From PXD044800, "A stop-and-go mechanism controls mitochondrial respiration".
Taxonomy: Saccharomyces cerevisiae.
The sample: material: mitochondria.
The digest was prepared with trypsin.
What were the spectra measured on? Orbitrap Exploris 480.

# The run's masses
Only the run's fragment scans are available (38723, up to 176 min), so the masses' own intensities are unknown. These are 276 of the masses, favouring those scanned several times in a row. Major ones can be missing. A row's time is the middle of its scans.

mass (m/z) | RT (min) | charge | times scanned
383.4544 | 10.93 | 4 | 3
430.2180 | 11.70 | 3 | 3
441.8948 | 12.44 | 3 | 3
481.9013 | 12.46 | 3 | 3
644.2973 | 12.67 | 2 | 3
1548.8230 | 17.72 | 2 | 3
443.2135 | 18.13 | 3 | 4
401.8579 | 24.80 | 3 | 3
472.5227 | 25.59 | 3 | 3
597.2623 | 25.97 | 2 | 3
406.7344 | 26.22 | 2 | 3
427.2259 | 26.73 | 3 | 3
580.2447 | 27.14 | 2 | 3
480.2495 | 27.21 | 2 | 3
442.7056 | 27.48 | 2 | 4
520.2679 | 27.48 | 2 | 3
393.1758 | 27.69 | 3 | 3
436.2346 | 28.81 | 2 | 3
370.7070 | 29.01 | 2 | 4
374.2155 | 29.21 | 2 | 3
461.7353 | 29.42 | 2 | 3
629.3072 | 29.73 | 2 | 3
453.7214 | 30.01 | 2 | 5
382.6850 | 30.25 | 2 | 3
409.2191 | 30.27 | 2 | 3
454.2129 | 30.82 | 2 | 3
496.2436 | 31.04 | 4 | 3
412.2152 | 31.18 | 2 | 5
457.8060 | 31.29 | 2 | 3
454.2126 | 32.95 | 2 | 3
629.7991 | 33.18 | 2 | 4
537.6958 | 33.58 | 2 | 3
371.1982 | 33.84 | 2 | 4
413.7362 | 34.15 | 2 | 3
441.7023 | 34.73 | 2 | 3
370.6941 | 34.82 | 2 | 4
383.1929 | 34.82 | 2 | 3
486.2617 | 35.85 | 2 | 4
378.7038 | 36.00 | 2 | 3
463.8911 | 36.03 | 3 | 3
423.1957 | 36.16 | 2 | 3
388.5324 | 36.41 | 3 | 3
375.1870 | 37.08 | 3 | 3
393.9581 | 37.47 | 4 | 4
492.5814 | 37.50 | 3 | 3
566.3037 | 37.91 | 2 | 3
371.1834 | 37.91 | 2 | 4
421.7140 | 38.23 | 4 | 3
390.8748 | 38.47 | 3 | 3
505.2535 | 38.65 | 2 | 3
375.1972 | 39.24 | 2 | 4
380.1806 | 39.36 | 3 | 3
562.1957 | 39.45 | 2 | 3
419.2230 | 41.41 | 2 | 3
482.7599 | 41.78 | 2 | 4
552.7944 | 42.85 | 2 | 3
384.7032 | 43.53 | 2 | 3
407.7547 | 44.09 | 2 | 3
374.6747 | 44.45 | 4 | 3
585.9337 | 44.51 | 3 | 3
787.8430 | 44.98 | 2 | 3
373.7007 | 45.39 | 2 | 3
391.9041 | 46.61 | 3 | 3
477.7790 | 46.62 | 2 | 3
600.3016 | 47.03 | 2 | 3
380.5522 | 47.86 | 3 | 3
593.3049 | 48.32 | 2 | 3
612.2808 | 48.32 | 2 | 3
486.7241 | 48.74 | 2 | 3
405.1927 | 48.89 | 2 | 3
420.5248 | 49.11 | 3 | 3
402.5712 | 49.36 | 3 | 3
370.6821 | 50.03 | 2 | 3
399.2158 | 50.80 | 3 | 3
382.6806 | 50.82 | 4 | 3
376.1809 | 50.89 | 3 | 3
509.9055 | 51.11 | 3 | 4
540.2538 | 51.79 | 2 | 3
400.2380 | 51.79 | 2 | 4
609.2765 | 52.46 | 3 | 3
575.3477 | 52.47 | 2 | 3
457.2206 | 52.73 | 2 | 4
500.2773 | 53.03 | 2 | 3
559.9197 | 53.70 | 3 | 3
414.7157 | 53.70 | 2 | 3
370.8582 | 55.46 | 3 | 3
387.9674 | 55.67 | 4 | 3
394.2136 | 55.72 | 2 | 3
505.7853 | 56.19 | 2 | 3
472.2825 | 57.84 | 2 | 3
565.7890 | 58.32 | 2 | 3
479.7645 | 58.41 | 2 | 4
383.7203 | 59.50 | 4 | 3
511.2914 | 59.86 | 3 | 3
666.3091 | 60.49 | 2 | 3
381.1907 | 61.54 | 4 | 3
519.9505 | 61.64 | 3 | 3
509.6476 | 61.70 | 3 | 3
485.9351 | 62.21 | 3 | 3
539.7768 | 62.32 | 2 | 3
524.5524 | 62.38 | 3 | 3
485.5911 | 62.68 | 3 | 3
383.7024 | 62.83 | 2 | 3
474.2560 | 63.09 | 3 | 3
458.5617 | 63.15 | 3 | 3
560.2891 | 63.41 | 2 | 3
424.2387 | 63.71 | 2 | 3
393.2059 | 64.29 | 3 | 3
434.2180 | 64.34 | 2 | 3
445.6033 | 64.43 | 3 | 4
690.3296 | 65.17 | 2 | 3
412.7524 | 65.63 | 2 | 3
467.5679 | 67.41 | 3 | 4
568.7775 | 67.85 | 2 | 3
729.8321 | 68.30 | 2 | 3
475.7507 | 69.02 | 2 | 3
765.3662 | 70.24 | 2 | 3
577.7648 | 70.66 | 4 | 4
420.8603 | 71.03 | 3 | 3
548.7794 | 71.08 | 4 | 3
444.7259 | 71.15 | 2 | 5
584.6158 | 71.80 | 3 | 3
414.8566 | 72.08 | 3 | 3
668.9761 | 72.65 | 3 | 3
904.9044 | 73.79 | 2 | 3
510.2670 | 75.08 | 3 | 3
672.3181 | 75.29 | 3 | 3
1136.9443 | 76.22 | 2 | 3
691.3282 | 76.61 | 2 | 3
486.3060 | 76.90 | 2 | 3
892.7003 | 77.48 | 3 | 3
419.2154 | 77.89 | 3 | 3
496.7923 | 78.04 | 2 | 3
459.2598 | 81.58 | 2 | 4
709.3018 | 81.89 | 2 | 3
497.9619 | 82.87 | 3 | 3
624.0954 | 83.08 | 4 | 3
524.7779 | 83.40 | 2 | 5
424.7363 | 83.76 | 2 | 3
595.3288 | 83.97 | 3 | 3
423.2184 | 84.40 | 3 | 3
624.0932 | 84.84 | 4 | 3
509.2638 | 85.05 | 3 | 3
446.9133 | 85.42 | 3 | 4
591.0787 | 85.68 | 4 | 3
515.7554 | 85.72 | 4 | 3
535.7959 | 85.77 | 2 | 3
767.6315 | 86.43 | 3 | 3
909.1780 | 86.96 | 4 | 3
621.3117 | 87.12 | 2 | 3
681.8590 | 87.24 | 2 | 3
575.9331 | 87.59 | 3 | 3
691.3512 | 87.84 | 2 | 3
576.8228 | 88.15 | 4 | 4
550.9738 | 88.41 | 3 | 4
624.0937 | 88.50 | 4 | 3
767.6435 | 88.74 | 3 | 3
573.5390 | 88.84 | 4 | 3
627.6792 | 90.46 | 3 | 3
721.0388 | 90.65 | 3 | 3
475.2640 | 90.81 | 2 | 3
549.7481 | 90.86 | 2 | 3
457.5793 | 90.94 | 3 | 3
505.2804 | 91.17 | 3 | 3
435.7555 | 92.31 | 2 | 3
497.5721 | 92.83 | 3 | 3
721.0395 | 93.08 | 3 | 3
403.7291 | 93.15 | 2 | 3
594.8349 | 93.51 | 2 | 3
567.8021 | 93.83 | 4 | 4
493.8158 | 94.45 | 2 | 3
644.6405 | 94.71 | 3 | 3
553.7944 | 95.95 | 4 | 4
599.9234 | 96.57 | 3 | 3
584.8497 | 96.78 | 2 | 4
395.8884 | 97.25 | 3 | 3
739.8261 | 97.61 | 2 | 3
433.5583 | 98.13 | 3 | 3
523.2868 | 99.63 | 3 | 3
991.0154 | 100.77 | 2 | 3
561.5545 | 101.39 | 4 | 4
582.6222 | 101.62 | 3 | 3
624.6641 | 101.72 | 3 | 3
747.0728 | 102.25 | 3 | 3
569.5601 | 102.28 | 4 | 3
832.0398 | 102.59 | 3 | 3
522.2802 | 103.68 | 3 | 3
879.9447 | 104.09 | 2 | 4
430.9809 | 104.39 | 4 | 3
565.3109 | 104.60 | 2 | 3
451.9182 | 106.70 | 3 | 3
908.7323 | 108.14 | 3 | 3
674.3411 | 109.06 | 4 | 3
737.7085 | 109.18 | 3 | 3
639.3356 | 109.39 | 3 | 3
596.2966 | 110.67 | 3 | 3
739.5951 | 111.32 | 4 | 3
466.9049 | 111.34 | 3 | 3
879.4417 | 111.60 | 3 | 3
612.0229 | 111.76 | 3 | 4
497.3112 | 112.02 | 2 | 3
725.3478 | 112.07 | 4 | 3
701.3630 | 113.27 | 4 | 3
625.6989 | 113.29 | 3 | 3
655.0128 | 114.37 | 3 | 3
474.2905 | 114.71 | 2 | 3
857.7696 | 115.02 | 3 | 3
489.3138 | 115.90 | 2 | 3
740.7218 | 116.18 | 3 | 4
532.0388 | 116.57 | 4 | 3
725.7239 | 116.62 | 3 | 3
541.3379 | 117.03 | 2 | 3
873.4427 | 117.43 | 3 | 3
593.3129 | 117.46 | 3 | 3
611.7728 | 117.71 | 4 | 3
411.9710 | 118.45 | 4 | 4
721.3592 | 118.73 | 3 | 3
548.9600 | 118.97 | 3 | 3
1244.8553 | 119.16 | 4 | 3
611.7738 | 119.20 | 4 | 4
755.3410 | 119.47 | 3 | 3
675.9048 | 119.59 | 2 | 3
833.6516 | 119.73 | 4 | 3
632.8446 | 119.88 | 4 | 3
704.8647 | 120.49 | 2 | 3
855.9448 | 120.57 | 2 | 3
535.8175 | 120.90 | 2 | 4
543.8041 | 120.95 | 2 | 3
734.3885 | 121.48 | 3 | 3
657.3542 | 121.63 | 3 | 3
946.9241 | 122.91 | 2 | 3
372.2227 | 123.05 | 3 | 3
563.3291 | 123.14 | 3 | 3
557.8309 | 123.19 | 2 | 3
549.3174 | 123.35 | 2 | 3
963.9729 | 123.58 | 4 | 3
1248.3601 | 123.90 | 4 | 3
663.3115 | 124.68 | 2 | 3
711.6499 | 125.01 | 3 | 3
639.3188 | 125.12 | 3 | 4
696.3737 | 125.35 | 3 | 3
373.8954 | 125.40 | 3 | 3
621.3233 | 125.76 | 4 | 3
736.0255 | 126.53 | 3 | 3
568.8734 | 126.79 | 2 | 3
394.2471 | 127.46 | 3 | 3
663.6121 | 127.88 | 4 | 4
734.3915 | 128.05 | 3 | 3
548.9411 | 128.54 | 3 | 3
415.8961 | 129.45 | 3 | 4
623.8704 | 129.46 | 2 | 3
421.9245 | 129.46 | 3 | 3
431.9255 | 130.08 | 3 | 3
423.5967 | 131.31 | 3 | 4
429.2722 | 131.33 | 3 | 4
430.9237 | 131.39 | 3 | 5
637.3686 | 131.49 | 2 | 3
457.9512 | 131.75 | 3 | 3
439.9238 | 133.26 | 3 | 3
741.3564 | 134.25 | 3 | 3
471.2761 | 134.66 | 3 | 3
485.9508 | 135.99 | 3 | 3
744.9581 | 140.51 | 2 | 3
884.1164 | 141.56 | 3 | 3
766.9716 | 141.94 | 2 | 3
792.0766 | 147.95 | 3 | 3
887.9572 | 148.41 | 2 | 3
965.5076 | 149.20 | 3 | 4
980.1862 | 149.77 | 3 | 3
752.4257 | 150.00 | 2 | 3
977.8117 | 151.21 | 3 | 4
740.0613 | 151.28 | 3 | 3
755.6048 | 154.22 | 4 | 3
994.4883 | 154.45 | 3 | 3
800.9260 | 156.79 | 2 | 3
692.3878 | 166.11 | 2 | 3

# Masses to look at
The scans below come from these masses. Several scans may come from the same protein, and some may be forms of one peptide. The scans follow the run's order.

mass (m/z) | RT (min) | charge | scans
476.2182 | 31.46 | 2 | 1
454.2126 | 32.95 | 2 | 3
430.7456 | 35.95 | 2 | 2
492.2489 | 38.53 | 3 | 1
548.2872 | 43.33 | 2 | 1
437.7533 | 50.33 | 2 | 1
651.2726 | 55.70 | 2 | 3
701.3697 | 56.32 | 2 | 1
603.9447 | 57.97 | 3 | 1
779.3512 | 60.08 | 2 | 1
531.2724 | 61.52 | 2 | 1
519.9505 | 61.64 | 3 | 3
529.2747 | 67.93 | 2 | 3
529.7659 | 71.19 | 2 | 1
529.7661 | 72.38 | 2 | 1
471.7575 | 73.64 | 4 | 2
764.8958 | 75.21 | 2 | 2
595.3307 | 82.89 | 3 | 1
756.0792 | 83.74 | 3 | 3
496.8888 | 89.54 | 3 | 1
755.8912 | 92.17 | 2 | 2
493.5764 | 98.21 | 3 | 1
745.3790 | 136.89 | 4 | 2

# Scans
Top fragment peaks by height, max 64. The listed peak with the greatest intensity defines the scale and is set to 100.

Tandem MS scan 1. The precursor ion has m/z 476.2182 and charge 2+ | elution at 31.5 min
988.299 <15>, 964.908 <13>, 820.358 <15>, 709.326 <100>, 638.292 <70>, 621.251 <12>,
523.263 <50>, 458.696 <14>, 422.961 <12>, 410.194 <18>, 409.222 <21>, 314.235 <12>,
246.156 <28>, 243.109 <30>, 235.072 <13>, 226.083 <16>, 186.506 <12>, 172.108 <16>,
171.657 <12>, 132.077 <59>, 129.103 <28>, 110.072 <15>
Ions assigned: 246.156 is y2+; 409.222 is y3+; 523.263 is y4+; 638.292 is y5+; 709.326 is y6+; 243.109 is b2+; 172.108 is y1-NH3+; 820.358 is y7-NH3+; 410.194 is y7-H2O++; 226.083 is b2-NH3+
What it could be:
- NQADNYGR(me), highly likely, 90%

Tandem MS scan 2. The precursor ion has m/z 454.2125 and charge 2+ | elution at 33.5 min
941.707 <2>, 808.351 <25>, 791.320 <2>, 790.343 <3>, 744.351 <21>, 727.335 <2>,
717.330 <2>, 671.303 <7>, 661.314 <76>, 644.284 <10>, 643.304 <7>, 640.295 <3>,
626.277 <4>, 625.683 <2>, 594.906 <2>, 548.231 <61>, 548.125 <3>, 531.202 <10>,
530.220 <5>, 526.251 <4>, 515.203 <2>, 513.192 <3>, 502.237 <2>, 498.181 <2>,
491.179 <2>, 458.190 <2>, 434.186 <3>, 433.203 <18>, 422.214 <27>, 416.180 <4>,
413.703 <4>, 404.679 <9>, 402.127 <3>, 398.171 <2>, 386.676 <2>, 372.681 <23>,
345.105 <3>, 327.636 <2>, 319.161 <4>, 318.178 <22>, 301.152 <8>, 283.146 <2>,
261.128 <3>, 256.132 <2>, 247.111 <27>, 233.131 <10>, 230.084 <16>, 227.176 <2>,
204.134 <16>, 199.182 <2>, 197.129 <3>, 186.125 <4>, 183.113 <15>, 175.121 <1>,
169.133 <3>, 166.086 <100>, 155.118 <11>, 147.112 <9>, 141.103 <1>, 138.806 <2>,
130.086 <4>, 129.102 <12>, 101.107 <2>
Ions assigned: 147.112 is y1+; 204.134 is y2+; 319.161 is y3+; 434.186 is y4+; 548.231 is y5+; 661.314 is y6+; 808.351 is y7+; 404.679 is y7++; 247.111 is b2+; 129.102 is y1-H2O+; 130.086 is y1-NH3+; 186.125 is y2-H2O+; 301.152 is y3-H2O+; 416.180 is y4-H2O+; 530.220 is y5-H2O+; 531.202 is y5-NH3+; 643.304 is y6-H2O+; 644.284 is y6-NH3+; 744.351 is y7-CH4SO+; 790.343 is y7-H2O+; 791.320 is y7-NH3+; 372.681 is y7-CH4SO++; 183.113 is b2-CH4SO+; 640.295 is b6-CH4SO+; 422.214 is p-CH4SO++; 233.131 is int(M(ox)L-CO); 261.128 is int(M(ox)L); 345.105 is int(NDN(deam)); 402.127 is int(NDN(deam)G); 458.190 is int(LNDN(deam)); 101.107 is immonium K
What it could be:
- VM(ox)LNDN(deam)GK, about even, 50%
- VM(ox)LN(deam)DNGK, about even, 45%
Localization is not certain.

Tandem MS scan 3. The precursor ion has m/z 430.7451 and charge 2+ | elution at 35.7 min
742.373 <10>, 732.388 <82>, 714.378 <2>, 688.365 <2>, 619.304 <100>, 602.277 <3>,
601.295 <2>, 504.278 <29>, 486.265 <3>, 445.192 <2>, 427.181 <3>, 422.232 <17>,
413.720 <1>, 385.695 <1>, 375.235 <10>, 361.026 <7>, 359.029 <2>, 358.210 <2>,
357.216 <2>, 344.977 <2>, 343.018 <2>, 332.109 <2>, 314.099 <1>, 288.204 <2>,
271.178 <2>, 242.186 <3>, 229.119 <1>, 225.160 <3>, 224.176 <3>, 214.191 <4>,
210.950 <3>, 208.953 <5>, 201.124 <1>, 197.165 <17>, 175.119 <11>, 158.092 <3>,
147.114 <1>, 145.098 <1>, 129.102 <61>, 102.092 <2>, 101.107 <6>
Ions assigned: 175.119 is y1+; 288.204 is y2+; 375.235 is y3+; 504.278 is y4+; 619.304 is y5+; 732.388 is y6+; 242.186 is b2+; 357.216 is b3+; 158.092 is y1-NH3+; 271.178 is y2-NH3+; 358.210 is y3-NH3+; 486.265 is y4-H2O+; 601.295 is y5-H2O+; 602.277 is y5-NH3+; 714.378 is y6-H2O+; 224.176 is b2-H2O+; 225.160 is b2-NH3+; 101.107 is a1+; 214.191 is a2+; 422.232 is p-NH3++; 201.124 is int(SI); 229.119 is int(ID); 314.099 is int(DES-H2O); 332.109 is int(DES); 445.192 is int(IDES)
What it could be:
- KIDESIR, almost certain, 99%

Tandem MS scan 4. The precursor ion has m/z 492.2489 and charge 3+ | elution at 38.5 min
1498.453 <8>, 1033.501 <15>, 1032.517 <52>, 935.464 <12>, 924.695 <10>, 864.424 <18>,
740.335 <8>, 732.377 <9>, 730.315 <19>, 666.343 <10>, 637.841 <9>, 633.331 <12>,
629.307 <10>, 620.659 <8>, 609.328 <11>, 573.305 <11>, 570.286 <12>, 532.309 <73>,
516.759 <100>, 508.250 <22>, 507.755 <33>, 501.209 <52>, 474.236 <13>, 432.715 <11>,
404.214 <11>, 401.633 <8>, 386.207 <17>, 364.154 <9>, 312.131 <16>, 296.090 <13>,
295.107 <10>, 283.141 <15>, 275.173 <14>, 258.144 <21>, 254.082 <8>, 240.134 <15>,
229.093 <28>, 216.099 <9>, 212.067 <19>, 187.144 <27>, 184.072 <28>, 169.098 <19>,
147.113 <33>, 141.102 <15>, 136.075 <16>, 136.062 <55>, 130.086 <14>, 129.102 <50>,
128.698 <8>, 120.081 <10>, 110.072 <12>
Ions assigned: 147.113 is y1+; 275.173 is y2+; 404.214 is y3+; 532.309 is y4+; 864.424 is y6+; 432.715 is y6++; 935.464 is y7+; 1032.517 is y8+; 516.759 is y8++; 573.305 is y9++; 229.093 is b2+; 129.102 is y1-H2O+; 130.086 is y1-NH3+; 258.144 is y2-NH3+; 386.207 is y3-H2O+; 732.377 is y5-H2O+; 507.755 is y8-H2O++; 508.250 is y8-NH3++; 212.067 is b2-NH3+; 312.131 is b3-H2O+; 141.102 is int(PA-CO); 169.098 is int(PA); 216.099 is int(NT); 283.141 is int(PAN); 501.209 is int(PANW(diox)); 629.307 is int(PANW(diox)K)
What it could be:
- NNTIPANW(diox)KEQK, highly likely, 90%

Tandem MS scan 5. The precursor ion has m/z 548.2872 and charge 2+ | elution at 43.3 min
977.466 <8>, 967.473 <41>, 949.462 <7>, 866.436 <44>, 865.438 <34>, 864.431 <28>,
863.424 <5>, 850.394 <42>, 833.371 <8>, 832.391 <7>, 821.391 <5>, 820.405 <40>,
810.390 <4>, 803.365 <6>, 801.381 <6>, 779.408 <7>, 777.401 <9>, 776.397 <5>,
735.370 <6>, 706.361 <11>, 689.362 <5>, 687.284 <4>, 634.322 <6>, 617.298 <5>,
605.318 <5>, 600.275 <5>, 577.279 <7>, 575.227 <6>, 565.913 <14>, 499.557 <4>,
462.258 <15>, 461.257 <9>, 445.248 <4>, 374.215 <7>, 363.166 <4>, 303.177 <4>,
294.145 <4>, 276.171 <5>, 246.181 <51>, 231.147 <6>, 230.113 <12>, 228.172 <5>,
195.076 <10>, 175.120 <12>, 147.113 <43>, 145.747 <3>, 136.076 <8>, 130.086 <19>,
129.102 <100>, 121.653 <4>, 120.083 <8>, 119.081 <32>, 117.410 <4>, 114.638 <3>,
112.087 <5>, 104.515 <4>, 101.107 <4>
Ions assigned: 147.113 is y1+; 246.181 is y2+; 462.258 is y4+; 605.318 is y5+; 706.361 is y6+; 820.405 is y7+; 967.473 is y8+; 276.171 is b2+; 634.322 is b5+; 735.370 is b6+; 850.394 is b7+; 949.462 is b8+; 129.102 is y1-H2O+; 130.086 is y1-NH3+; 228.172 is y2-H2O+; 617.298 is b5-NH3+; 832.391 is b7-H2O+; 833.371 is b7-NH3+; 101.107 is a1+; 363.166 is int(FNT)
What it could be:
- KFNTE(me)TDVK, highly likely, 90%

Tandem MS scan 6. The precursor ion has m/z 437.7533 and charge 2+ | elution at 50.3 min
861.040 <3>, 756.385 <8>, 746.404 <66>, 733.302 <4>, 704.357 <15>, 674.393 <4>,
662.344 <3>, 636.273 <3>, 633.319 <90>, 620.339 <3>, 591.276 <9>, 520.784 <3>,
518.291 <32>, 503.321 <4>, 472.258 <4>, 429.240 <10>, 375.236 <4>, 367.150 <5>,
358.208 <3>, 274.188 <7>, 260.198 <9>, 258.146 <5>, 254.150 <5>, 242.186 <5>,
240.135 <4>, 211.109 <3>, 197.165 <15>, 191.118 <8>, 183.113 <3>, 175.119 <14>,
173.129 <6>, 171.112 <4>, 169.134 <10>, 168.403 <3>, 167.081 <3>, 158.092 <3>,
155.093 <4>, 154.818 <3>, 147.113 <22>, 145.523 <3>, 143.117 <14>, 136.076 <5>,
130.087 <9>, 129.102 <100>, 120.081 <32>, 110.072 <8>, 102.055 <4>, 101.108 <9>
Compared with scan 3, this peptide measures about 14.02 Da heavier. The peaks in common include that scan's b2+, y1+ and y3+. Moved by the same mass: scan 3's y4+ to 518.291, y5+ to 633.319, y6+ to 746.404.
Ions assigned: 175.119 is y1+; 375.236 is y3+; 518.291 is y4+; 633.319 is y5+; 746.404 is y6+; 242.186 is b2+; 158.092 is y1-NH3+; 358.208 is y3-NH3+; 101.108 is a1+; 429.240 is p-NH3++
What it could be:
- KIDE(me)SIR, highly likely, 90%

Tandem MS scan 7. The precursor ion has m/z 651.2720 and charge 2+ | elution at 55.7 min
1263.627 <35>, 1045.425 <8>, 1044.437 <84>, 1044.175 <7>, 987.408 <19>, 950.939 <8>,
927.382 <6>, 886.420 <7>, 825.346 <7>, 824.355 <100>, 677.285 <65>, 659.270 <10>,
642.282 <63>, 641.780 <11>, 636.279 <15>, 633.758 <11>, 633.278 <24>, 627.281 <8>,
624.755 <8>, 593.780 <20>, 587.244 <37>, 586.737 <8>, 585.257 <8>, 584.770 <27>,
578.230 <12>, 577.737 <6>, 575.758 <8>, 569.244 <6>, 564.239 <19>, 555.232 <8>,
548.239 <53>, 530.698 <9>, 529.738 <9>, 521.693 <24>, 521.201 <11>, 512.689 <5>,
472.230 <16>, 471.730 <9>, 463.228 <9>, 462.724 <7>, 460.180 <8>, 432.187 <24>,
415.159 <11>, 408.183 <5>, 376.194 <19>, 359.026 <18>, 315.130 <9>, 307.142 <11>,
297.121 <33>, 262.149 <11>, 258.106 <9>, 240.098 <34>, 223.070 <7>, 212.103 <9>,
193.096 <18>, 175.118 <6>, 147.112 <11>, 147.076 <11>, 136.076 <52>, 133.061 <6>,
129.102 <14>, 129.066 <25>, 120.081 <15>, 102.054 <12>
Ions assigned: 175.118 is y1+; 262.149 is y2+; 376.194 is y3+; 548.239 is y5+; 677.285 is y6+; 824.355 is y7+; 987.408 is y8+; 1044.437 is y9+; 258.106 is b2+; 315.130 is b3+; 659.270 is y6-H2O+; 577.737 is y10-H2O++; 578.230 is y10-NH3++; 240.098 is b2-H2O+; 297.121 is b3-H2O+; 460.180 is b4-H2O+; 102.054 is a1+; 120.081 is immonium F; 136.076 is immonium Y
What it could be:
- EQGYFEGN(deam)NSR, highly likely, 95%

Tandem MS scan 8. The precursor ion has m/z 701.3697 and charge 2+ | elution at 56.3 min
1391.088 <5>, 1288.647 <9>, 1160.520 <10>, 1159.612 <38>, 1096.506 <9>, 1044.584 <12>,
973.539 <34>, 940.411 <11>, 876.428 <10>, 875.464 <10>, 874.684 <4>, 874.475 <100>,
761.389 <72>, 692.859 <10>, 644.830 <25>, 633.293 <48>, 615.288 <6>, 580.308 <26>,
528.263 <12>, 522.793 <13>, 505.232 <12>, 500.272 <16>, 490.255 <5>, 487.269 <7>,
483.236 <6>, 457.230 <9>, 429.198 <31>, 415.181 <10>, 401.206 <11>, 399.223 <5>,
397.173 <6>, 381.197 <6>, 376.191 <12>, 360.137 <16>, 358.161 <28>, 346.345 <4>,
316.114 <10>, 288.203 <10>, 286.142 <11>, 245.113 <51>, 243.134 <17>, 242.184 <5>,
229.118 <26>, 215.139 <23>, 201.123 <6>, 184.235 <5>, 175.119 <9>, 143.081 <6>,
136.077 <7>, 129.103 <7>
Ions assigned: 175.119 is y1+; 376.191 is y3+; 505.232 is y4+; 633.293 is y5+; 761.389 is y6+; 381.197 is y6++; 874.475 is y7+; 973.539 is y8+; 487.269 is y8++; 1044.584 is y9+; 522.793 is y9++; 1159.612 is y10+; 580.308 is y10++; 1288.647 is y11+; 644.830 is y11++; 243.134 is b2+; 358.161 is b3+; 429.198 is b4+; 528.263 is b5+; 615.288 is y5-H2O+; 215.139 is a2+; 401.206 is a4+; 500.272 is a5+; 692.859 is p-NH3++; 242.184 is int(LK); 286.142 is int(DAV); 316.114 is int(EDA); 399.223 is int(DAVL); 415.181 is int(EDAV)
What it could be:
- LEDAVLKQESNR, almost certain, 99%

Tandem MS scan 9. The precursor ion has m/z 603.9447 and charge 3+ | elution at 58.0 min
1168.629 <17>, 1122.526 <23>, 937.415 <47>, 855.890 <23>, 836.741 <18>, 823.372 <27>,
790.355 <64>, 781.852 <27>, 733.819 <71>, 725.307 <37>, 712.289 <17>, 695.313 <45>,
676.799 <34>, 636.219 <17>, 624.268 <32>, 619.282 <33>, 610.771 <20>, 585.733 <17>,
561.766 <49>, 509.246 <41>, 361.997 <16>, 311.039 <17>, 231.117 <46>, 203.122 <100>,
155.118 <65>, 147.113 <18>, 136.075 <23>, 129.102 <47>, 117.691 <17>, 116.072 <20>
Ions assigned: 509.246 is y4+; 624.268 is y5+; 695.313 is y6+; 823.372 is y7+; 937.415 is y8+; 1122.526 is y10+; 561.766 is y10++; 619.282 is y11++; 676.799 is y12++; 733.819 is y13++; 790.355 is y14++; 855.890 is y15++; 231.117 is b2+; 610.771 is y11-NH3++; 725.307 is y13-NH3++; 781.852 is y14-NH3++; 203.122 is a2+; 136.075 is immonium Y
What it could be:
- VMLNDN(deam)GKNQADNYGR, almost certain, 99%

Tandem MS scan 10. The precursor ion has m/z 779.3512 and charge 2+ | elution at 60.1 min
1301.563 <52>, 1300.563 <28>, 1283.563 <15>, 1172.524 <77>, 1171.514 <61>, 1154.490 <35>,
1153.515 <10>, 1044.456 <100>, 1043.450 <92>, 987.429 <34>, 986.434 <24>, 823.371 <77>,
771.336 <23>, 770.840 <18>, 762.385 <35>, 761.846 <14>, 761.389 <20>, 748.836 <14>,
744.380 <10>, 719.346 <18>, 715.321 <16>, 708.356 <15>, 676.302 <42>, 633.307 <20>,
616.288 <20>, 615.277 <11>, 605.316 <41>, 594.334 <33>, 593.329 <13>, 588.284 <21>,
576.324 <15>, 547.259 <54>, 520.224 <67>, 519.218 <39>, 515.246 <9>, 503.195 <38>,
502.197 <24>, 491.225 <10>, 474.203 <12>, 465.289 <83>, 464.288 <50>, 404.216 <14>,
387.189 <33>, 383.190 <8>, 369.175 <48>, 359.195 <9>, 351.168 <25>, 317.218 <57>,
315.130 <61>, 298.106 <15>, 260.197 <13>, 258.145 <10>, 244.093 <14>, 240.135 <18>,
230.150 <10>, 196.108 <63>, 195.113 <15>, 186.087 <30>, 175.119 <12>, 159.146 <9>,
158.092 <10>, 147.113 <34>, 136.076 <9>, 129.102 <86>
Ions assigned: 175.119 is y1+; 547.259 is y5+; 676.302 is y6+; 823.371 is y7+; 986.434 is y8+; 1043.450 is y9+; 1171.514 is y10+; 1300.563 is y11+; 258.145 is b2+; 387.189 is b3+; 515.246 is b4+; 158.092 is y1-NH3+; 1154.490 is y10-NH3+; 240.135 is b2-H2O+; 369.175 is b3-H2O+; 230.150 is a2+; 359.195 is a3+; 770.840 is p-NH3++; 315.130 is int(EQG); 136.076 is immonium Y; 771.336 is p-NH3++ isotope; 1044.456 is y9+ isotope; 1172.524 is y10+ isotope
What it could be:
- (fo)-TKEQGYFEGNNSR, more likely than not, 80%
- TK(fo)EQGYFEGNNSR, less likely, 10%
Localization is not certain.

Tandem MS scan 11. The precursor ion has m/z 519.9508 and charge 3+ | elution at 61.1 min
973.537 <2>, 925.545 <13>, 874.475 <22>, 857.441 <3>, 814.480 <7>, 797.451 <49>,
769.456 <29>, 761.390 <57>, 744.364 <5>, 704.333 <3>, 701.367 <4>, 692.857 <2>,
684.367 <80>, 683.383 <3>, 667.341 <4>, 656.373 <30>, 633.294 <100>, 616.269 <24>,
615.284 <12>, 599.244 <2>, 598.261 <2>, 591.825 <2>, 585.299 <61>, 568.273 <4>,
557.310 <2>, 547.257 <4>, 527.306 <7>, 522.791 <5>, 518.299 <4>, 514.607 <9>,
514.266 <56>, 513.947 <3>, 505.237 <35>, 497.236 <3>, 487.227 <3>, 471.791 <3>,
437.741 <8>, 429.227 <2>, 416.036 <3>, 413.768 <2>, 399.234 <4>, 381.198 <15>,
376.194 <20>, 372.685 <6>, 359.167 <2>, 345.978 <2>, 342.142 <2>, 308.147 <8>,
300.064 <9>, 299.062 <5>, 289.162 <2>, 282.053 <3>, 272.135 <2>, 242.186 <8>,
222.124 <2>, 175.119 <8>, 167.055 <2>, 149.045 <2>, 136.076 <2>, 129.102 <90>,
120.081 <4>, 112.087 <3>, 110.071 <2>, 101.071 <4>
Compared with scan 8, the neutral mass is about 156.11 Da heavier. Recurring here: scan 8's y3+, y4+, y5+, y6+, y6++, y7+, y8+ and y9++. Moved by the same mass: scan 8's b2+ to 399.234 (b3+ here), b3+ to 514.266 (b4+ here), b4+ to 585.299 (b5+ here), b5+ to 684.367 (b6+ here).
Ions assigned: 175.119 is y1+; 289.162 is y2+; 376.194 is y3+; 505.237 is y4+; 633.294 is y5+; 761.390 is y6+; 381.198 is y6++; 874.475 is y7+; 437.741 is y7++; 973.537 is y8+; 522.791 is y9++; 701.367 is y12++; 399.234 is b3+; 514.266 is b4+; 585.299 is b5+; 684.367 is b6+; 797.451 is b7+; 925.545 is b8+; 527.306 is b9++; 591.825 is b10++; 272.135 is y2-NH3+; 359.167 is y3-NH3+; 487.227 is y4-H2O+; 615.284 is y5-H2O+; 616.269 is y5-NH3+; 308.147 is y5-H2O++; 744.364 is y6-NH3+; 372.685 is y6-NH3++; 857.441 is y7-NH3+; 429.227 is y7-NH3++; 692.857 is y12-NH3++; 497.236 is b4-NH3+; 568.273 is b5-NH3+; 667.341 is b6-NH3+; 518.299 is b9-H2O++; 656.373 is a6+; 769.456 is a7+; 513.947 is p-H2O+++; 242.186 is int(LK); 101.071 is immonium Q; 112.087 is immonium R-NH3
What it could be:
- RLEDAVLKQESNR, almost certain, 99%

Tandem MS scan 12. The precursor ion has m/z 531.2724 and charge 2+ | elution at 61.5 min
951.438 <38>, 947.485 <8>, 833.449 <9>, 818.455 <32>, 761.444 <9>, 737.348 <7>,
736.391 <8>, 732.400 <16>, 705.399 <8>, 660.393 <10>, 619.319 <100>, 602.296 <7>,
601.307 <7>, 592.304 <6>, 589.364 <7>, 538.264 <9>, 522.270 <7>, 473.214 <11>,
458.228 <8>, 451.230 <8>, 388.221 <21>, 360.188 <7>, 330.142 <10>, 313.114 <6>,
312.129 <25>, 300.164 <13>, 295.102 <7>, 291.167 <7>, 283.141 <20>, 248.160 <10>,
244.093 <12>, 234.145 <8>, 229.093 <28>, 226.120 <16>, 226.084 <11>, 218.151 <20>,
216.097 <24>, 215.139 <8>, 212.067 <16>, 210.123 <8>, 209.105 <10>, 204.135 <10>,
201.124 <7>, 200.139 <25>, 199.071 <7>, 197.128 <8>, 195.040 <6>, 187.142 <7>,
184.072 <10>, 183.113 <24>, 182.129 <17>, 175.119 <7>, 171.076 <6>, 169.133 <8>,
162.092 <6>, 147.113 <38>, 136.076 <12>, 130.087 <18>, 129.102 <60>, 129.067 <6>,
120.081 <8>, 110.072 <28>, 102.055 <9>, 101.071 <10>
Compared with scan 4, the neutral mass is about 413.19 Da lighter. Recurring here: that scan's b2+ and y1+. Moved by the same mass: that scan's y6+ to 451.230 (y3+ here), y7+ to 522.270 (y4+ here), y8+ to 619.319 (y5+ here).
Ions assigned: 147.113 is y1+; 451.230 is y3+; 522.270 is y4+; 619.319 is y5+; 732.400 is y6+; 833.449 is y7+; 947.485 is y8+; 229.093 is b2+; 330.142 is b3+; 129.102 is y1-H2O+; 130.087 is y1-NH3+; 602.296 is y5-NH3+; 212.067 is b2-NH3+; 312.129 is b3-H2O+; 313.114 is b3-NH3+; 283.141 is int(PAN); 473.214 is int(PANW(kyn))
What it could be:
- NNTIPANW(kyn)K, highly likely, 90%

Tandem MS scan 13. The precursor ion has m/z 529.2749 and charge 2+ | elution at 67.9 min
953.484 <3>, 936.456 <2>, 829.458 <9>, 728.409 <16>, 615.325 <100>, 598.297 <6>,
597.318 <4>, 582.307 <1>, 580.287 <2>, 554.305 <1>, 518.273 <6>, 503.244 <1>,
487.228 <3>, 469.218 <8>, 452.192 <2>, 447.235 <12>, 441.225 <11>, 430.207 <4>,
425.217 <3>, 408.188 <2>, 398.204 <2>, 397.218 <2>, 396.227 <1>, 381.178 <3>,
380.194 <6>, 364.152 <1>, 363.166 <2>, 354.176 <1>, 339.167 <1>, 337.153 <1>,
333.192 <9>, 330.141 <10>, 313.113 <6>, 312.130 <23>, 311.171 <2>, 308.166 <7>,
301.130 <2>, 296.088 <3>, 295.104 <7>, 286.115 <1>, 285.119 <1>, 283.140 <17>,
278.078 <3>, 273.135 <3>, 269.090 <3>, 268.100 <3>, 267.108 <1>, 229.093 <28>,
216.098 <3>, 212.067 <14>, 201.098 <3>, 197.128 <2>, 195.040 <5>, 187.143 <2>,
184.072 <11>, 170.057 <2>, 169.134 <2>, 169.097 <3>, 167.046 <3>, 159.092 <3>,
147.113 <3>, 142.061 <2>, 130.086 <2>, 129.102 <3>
Relative to scan 12, this peptide measures about 3.99 Da lighter. Shared peaks include that scan's b2+, b3+ and y1+. Shifted by that mass: scan 12's y3+ to 447.235, y4+ to 518.273, y5+ to 615.325, y6+ to 728.409, y7+ to 829.458.
Ions assigned: 147.113 is y1+; 333.192 is y2+; 447.235 is y3+; 518.273 is y4+; 615.325 is y5+; 308.166 is y5++; 728.409 is y6+; 829.458 is y7+; 229.093 is b2+; 330.141 is b3+; 129.102 is y1-H2O+; 130.086 is y1-NH3+; 430.207 is y3-NH3+; 598.297 is y5-NH3+; 212.067 is b2-NH3+; 312.130 is b3-H2O+; 313.113 is b3-NH3+; 425.217 is b4-H2O+; 201.098 is a2+; 169.097 is int(PA); 216.098 is int(NT); 273.135 is int(NW-CO); 283.140 is int(PAN); 301.130 is int(NW); 396.227 is int(IPAN); 469.218 is int(PANW); 159.092 is immonium W
What it could be:
- NNTIPANWK, almost certain, 99%

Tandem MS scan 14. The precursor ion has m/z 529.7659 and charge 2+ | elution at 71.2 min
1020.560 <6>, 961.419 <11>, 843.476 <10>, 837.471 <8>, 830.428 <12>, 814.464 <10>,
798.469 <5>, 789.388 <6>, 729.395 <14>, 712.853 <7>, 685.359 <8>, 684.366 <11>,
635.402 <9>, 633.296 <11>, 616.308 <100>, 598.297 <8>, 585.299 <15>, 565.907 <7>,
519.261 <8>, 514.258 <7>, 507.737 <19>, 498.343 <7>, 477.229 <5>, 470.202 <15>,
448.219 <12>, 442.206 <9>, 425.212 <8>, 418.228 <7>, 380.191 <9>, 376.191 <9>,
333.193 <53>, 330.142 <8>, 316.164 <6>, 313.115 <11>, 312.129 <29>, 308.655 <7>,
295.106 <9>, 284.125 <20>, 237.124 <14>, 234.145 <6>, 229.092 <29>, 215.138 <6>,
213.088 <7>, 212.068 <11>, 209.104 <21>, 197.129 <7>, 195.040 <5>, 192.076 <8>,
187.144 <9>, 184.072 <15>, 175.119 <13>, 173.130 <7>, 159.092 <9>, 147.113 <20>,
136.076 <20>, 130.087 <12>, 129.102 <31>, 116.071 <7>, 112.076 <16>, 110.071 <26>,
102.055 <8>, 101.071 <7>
Against scan 13, this peptide measures about 0.98 Da heavier. The peaks in common include scan 13's b2+, b3+, y1+ and y2+. Shifted by that mass, divided by the ion's charge: that scan's y3+ to 448.219, y4+ to 519.261, y5+ to 616.308, y5++ to 308.655, y6+ to 729.395.
Ions assigned: 147.113 is y1+; 333.193 is y2+; 448.219 is y3+; 519.261 is y4+; 616.308 is y5+; 308.655 is y5++; 729.395 is y6+; 229.092 is b2+; 330.142 is b3+; 129.102 is y1-H2O+; 130.087 is y1-NH3+; 316.164 is y2-NH3+; 212.068 is b2-NH3+; 312.129 is b3-H2O+; 313.115 is b3-NH3+; 425.212 is b4-H2O+; 187.144 is int(TI-CO); 197.129 is int(TI-H2O); 215.138 is int(TI); 284.125 is int(PAN(deam)); 470.202 is int(PAN(deam)W); 159.092 is immonium W
What it could be:
- NNTIPAN(deam)WK, almost certain, 99%

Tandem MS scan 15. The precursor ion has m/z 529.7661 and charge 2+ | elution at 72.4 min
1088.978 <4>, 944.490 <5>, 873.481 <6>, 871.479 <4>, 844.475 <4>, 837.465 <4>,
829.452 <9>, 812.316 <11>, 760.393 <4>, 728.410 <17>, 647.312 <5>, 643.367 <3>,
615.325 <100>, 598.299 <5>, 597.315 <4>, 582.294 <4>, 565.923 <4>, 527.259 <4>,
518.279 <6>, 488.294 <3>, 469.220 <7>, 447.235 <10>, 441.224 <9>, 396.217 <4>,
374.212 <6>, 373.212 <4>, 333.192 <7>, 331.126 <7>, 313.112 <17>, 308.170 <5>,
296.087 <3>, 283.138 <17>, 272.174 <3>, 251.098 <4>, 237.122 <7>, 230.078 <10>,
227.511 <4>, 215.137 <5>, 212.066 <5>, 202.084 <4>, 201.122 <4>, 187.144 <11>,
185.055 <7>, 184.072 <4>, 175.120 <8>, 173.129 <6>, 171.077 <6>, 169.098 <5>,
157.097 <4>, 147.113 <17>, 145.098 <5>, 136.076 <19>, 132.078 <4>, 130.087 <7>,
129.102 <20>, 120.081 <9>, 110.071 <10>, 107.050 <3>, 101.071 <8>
Against scan 13, this peptide measures about 0.98 Da heavier. Recurring here: scan 13's y1+, y2+, y3+, y4+, y5+, y5++, y6+ and y7+. Shifted by that mass: scan 13's b2+ to 230.078, b3+ to 331.126.
Ions assigned: 147.113 is y1+; 333.192 is y2+; 447.235 is y3+; 518.279 is y4+; 615.325 is y5+; 308.170 is y5++; 728.410 is y6+; 829.452 is y7+; 944.490 is y8+; 230.078 is b2+; 331.126 is b3+; 129.102 is y1-H2O+; 130.087 is y1-NH3+; 598.299 is y5-NH3+; 212.066 is b2-H2O+; 313.112 is b3-H2O+; 202.084 is a2+; 169.098 is int(PA); 283.138 is int(PAN); 469.220 is int(PANW)
What it could be:
- NN(deam)TIPANWK, about even, 60%
- N(deam)NTIPANWK, about even, 40%
Localization is not certain.

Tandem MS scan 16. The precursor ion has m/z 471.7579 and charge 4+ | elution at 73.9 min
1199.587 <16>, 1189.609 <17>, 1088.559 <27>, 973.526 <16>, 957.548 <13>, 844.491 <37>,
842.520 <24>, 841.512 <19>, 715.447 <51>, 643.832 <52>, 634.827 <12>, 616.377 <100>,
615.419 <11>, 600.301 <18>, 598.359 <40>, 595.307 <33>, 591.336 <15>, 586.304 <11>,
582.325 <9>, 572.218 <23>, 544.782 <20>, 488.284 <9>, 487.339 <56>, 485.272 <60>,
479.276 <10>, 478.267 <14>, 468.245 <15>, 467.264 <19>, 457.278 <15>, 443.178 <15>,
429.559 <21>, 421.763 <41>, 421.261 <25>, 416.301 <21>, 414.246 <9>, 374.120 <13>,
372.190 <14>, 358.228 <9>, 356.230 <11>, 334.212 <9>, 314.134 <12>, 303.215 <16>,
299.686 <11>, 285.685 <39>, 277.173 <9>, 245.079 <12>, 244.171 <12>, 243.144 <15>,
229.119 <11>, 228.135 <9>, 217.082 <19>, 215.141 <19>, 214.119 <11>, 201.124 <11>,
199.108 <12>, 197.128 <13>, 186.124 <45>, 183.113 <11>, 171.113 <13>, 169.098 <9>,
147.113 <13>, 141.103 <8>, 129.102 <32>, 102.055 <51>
Ions assigned: 147.113 is y1+; 303.215 is y2+; 416.301 is y3+; 487.339 is y4+; 244.171 is y4++; 616.377 is y5+; 715.447 is y6+; 358.228 is y6++; 844.491 is y7+; 973.526 is y8+; 1088.559 is y9+; 544.782 is y9++; 1189.609 is y10+; 595.307 is y10++; 643.832 is y11++; 429.559 is y11+++; 228.135 is b2+; 356.230 is b3+; 485.272 is b4+; 243.144 is b4++; 598.359 is b5+; 299.686 is b5++; 634.827 is b11++; 129.102 is y1-H2O+; 478.267 is y8-H2O++; 586.304 is y10-H2O++; 467.264 is b4-H2O+; 468.245 is b4-NH3+; 457.278 is a4+; 171.113 is int(PT-CO); 199.108 is int(PT); 201.124 is int(EV-CO); 217.082 is int(TD); 229.119 is int(EV); 245.079 is int(DE); 314.134 is int(PTD); 372.190 is int(NKE); 374.120 is int(DEE); 443.178 is int(PTDE); 572.218 is int(PTDEE); 102.055 is immonium E
What it could be:
- LNKEIPTDEEVEAIRK, almost certain, 99%

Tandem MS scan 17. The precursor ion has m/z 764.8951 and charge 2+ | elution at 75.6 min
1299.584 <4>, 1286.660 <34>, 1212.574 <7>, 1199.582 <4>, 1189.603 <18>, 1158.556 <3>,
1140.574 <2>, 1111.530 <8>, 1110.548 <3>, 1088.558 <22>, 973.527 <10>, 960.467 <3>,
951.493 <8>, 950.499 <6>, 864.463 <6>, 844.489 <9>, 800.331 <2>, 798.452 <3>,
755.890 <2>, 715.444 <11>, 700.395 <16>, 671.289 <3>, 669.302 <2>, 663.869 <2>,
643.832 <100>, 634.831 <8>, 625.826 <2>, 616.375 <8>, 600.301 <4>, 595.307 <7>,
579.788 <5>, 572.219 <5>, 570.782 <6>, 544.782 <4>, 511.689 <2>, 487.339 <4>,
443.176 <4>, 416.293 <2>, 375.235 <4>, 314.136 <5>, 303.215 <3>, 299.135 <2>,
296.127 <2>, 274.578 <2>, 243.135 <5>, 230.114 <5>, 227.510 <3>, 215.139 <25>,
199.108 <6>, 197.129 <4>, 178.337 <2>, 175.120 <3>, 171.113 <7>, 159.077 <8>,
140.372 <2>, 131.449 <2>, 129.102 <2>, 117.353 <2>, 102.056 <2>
Against scan 16, this peptide measures about 355.23 Da lighter. Recurring here: that scan's y6+, y7+, y8+, y9+, y9++, y10+, y10++ and y11++. Shifted by that mass: that scan's b5+ to 243.135 (b2+ here).
Ions assigned: 303.215 is y2+; 416.293 is y3+; 487.339 is y4+; 616.375 is y5+; 715.444 is y6+; 844.489 is y7+; 973.527 is y8+; 1088.558 is y9+; 544.782 is y9++; 1189.603 is y10+; 595.307 is y10++; 1286.660 is y11+; 643.832 is y11++; 243.135 is b2+; 129.102 is y1-H2O+; 634.831 is y11-H2O++; 102.056 is a1+; 215.139 is a2+; 755.890 is p-H2O++; 171.113 is int(PT-CO); 199.108 is int(PT); 314.136 is int(PTD); 443.176 is int(PTDE); 572.219 is int(PTDEE); 671.289 is int(PTDEEV)
What it could be:
- EIPTDEEVEAIRK, almost certain, 99%

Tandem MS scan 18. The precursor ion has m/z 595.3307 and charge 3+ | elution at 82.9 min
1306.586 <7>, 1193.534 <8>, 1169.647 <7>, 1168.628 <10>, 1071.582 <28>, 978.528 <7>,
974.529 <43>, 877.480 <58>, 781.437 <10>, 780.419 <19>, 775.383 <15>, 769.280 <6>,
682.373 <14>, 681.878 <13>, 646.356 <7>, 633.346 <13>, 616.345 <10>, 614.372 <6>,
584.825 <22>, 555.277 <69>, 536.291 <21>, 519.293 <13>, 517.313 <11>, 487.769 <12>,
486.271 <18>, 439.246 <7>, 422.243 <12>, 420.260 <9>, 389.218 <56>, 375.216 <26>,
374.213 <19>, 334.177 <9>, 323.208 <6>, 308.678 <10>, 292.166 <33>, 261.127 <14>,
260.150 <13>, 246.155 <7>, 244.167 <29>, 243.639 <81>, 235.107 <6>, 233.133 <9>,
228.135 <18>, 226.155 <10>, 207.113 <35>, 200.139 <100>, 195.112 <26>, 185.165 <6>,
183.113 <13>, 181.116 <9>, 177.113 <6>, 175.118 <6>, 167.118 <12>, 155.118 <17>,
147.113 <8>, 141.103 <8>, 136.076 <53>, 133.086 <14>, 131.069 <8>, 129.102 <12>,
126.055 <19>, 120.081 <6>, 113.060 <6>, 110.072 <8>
Ions assigned: 555.277 is y5+; 780.419 is y7+; 877.480 is y8+; 439.246 is y8++; 974.529 is y9+; 487.769 is y9++; 1071.582 is y10+; 536.291 is y10++; 1168.628 is y11+; 584.825 is y11++; 633.346 is y12++; 681.878 is y13++; 228.135 is b2+; 422.243 is b4+; 519.293 is b5+; 616.345 is b6+; 200.139 is a2+; 292.166 is int(PPP); 323.208 is int(PPK); 389.218 is int(PPPP); 420.260 is int(PPPK); 486.271 is int(PPPPP); 517.313 is int(PPPPK)
What it could be:
- NIPPPPPPPPPKPPLND, almost certain, 99%

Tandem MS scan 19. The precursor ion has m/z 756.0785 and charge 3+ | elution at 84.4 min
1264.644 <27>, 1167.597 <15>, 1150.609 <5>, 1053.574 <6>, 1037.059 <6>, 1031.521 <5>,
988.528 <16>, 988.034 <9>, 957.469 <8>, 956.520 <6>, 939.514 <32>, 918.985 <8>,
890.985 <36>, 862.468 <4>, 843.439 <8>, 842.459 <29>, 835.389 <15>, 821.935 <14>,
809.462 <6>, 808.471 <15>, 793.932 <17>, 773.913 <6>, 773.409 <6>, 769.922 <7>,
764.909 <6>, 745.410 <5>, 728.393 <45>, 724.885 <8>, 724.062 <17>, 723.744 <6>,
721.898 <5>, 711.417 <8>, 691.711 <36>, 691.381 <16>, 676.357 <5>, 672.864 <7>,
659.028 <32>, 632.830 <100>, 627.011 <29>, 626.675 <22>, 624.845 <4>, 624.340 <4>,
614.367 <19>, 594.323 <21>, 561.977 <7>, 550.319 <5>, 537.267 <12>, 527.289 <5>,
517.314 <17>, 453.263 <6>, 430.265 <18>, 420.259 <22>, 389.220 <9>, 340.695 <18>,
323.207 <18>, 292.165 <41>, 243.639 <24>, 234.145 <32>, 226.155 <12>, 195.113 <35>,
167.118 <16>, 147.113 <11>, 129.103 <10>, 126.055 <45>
Ions assigned: 147.113 is y1+; 234.145 is y2+; 430.265 is y4+; 728.393 is y7+; 957.469 is y9+; 1167.597 is y11+; 1264.644 is y12+; 632.830 is y12++; 745.410 is y14++; 793.932 is y15++; 842.459 is y16++; 890.985 is y17++; 939.514 is y18++; 988.034 is y19++; 659.028 is y19+++; 691.381 is y20+++; 195.113 is b2+; 292.165 is b3+; 389.220 is b4+; 550.319 is b11++; 769.922 is b15++; 918.985 is b18++; 129.103 is y1-H2O+; 527.289 is y5-NH3+; 167.118 is a2+; 226.155 is int(PK); 323.207 is int(PPK); 420.259 is int(PPPK); 517.314 is int(PPPPK); 537.267 is int(PPLND); 614.367 is int(PPPPPK); 691.711 is y20+++ isotope; 988.528 is y19++ isotope
What it could be:
- PPPPPPPPPKPPLNDPSNPVSK, almost certain, 99%

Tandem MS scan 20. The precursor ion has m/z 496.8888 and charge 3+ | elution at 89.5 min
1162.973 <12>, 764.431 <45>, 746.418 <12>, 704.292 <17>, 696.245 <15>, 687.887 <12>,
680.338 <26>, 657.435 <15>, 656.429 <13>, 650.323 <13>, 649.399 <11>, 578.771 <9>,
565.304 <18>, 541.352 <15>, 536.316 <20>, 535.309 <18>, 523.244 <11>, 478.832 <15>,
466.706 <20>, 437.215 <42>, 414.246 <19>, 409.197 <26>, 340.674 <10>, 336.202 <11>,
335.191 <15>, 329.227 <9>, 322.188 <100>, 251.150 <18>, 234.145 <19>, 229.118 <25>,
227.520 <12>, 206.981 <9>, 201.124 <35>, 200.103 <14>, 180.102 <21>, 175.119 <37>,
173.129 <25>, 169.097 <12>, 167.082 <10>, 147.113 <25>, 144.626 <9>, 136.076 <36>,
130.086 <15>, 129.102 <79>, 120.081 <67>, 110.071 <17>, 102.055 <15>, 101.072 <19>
Ions assigned: 175.119 is y1+; 322.188 is y2+; 437.215 is y3+; 565.304 is y4+; 680.338 is y5+; 340.674 is y5++; 466.706 is y7++; 523.244 is y8++; 200.103 is b2+; 696.245 is b6+; 578.771 is y9-H2O++; 101.072 is immonium Q; 102.055 is immonium E; 120.081 is immonium F
What it could be:
- AQDELDIDKDFR + an aluminium ion in place of three protons (+23.958 Da) (site open), highly likely, 90%

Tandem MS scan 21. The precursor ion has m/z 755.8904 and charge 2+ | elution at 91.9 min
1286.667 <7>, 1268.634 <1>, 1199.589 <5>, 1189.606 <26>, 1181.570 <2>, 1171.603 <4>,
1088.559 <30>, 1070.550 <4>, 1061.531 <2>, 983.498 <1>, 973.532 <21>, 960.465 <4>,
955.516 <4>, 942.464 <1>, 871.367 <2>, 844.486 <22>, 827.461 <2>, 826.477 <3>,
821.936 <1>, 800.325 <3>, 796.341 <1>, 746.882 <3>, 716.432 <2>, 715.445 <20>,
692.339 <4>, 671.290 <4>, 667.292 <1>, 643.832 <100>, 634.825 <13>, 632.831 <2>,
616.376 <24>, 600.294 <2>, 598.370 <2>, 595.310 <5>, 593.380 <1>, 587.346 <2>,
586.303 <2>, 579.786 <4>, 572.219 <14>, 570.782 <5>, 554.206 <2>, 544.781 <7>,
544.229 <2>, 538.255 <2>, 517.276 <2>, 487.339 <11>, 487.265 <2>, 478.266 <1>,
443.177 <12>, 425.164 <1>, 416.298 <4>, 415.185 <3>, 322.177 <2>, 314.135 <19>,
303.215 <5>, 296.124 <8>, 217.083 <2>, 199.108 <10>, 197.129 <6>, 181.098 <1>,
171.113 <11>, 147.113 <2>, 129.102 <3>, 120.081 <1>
Relative to scan 17, this peptide measures about 18.01 Da lighter. The peaks in common include scan 17's y7+, y8+, y9+, y9++, y10+, y10++, y11+ and y11++.
Ions assigned: 147.113 is y1+; 303.215 is y2+; 416.298 is y3+; 487.339 is y4+; 616.376 is y5+; 715.445 is y6+; 844.486 is y7+; 973.532 is y8+; 487.265 is y8++; 1088.559 is y9+; 544.781 is y9++; 1189.606 is y10+; 595.310 is y10++; 1286.667 is y11+; 643.832 is y11++; 322.177 is b3+; 538.255 is b5+; 667.292 is b6+; 796.341 is b7+; 129.102 is y1-H2O+; 598.370 is y5-H2O+; 826.477 is y7-H2O+; 827.461 is y7-NH3+; 955.516 is y8-H2O+; 478.266 is y8-H2O++; 1070.550 is y9-H2O+; 1171.603 is y10-H2O+; 586.303 is y10-H2O++; 1268.634 is y11-H2O+; 634.825 is y11-H2O++; 197.129 is a2+; 746.882 is p-H2O++; 171.113 is int(PT-CO); 181.098 is int(PT-H2O); 199.108 is int(PT); 217.083 is int(TD); 296.124 is int(PTD-H2O); 314.135 is int(PTD); 443.177 is int(PTDE); 572.219 is int(PTDEE); 671.290 is int(PTDEEV)
What it could be:
- (pyro)-EIPTDEEVEAIRK, more likely than not, 75%

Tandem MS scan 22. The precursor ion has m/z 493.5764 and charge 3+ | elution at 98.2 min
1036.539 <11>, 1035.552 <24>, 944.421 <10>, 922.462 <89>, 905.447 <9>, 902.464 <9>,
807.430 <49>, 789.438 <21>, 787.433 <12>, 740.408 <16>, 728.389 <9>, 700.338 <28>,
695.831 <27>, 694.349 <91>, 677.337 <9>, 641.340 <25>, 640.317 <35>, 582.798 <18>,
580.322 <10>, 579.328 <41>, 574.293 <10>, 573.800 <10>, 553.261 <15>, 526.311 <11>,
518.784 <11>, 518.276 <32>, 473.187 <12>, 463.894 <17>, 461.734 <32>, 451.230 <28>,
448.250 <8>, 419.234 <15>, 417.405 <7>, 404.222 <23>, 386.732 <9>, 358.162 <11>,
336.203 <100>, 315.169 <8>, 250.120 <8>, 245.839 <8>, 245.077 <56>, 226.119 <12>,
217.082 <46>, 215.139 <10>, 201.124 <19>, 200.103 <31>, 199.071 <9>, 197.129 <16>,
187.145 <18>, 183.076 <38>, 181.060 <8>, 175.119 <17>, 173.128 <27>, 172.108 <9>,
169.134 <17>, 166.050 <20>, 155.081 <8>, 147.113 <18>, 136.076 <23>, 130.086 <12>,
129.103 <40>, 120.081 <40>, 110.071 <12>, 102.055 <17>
Compared with scan 20, the neutral mass is about 9.94 Da lighter. The peaks in common include that scan's b2+. Moved by the same mass, divided by the ion's charge: that scan's y7++ to 461.734, y8++ to 518.276.
Ions assigned: 336.203 is y2+; 451.230 is y3+; 226.119 is y3++; 579.328 is y4+; 694.349 is y5+; 807.430 is y6+; 404.222 is y6++; 922.462 is y7+; 461.734 is y7++; 1035.552 is y8+; 518.276 is y8++; 582.798 is y9++; 640.317 is y10++; 200.103 is b2+; 905.447 is y7-NH3+; 573.800 is y9-H2O++; 574.293 is y9-NH3++; 695.831 is y11-NH3++; 183.076 is b2-NH3+; 172.108 is a2+; 217.082 is int(DE-CO); 245.077 is int(DE); 358.162 is int(DEL); 473.187 is int(DELD); 102.055 is immonium E; 120.081 is immonium F
What it could be:
- AQDELDIDKDFR(me), about even, 60%
- AQDELDIDKD(me)FR, less likely, 20%
Localization is not certain.

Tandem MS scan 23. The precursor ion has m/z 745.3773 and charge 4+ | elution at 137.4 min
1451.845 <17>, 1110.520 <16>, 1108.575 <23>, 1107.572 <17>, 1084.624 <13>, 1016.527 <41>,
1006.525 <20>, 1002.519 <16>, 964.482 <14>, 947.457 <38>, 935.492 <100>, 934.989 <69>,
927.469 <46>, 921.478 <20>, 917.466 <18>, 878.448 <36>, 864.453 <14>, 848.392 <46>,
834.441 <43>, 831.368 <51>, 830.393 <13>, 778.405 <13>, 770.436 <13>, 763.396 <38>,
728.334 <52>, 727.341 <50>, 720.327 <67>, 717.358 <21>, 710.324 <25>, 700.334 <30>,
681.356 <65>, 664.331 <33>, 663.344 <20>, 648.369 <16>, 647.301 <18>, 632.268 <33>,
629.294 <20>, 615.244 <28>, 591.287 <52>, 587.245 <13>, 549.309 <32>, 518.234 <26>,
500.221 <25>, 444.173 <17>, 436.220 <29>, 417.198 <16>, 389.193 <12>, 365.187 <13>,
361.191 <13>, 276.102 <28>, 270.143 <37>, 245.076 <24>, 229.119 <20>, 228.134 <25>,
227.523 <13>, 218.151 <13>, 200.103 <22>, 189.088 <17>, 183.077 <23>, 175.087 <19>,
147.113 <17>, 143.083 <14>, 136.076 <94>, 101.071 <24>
Ions assigned: 147.113 is y1+; 218.151 is y2+; 591.287 is y5+; 720.327 is y6+; 848.392 is y7+; 947.457 is y8+; 1110.520 is y9+; 200.103 is b2+; 444.173 is b4+; 878.448 is b15++; 934.989 is b16++; 1016.527 is b17++; 831.368 is y7-NH3+; 183.077 is b2-NH3+; 101.071 is immonium Q; 136.076 is immonium Y; 935.492 is b16++ isotope
What it could be:
- AQDELDIDKDFRIPVLYVQEGNW(ox)AK, about even, 40%

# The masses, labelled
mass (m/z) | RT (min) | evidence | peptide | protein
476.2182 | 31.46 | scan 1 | NQADNYGR(me) | YTA12
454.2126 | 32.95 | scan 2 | VM(ox)LNDN(deam)GK (site uncertain) | YTA12
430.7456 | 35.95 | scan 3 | KIDESIR | YTA12
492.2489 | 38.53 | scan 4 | NNTIPANW(diox)KEQK | YTA12
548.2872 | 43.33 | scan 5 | KFNTE(me)TDVK | YTA12
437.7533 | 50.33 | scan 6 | KIDE(me)SIR | YTA12
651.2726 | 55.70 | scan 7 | EQGYFEGN(deam)NSR | YTA12
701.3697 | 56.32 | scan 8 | LEDAVLKQESNR | YTA12
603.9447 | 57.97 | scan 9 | VMLNDN(deam)GKNQADNYGR | YTA12
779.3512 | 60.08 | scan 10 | (fo)-TKEQGYFEGNNSR (site uncertain) | YTA12
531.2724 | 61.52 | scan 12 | NNTIPANW(kyn)K | YTA12
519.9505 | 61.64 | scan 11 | RLEDAVLKQESNR | YTA12
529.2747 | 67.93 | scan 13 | NNTIPANWK | YTA12
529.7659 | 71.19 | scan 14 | NNTIPAN(deam)WK | YTA12
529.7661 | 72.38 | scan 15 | NN(deam)TIPANWK (site uncertain) | YTA12
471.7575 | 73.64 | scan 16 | LNKEIPTDEEVEAIRK | YTA12
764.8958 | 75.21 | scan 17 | EIPTDEEVEAIRK | YTA12
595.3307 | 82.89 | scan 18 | NIPPPPPPPPPKPPLND | YTA12
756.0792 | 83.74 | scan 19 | PPPPPPPPPKPPLNDPSNPVSK | YTA12
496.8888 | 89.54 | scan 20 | AQDELDIDKDFR with an aluminium ion in place of three protons (+23.958 Da); the site is not settled | YTA12
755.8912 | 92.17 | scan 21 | (pyro)-EIPTDEEVEAIRK (uncertain) | YTA12, if the peptide is right
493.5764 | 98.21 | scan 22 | AQDELDIDKDFR(me) (uncertain) | YTA12, if the peptide is right
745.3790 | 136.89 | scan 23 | AQDELDIDKDFRIPVLYVQEGNW(ox)AK (only a guess) | YTA12, if the peptide is right

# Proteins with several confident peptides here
- Scans 1, 2, 3, 4, 5, 6, 7, 8, 9, 10, 11, 12, 13, 14, 15, 16, 17, 18, 19 and 20: 16 peptides of Mitochondrial inner membrane m-AAA protease component YTA12 (YTA12, P40341). These scans cover residues 60-75, 86-97, 99-118, 140-176, 234-249, 269-280 and 336-344 of its 825 residues. Scans 21, 22 and 23 may belong here too.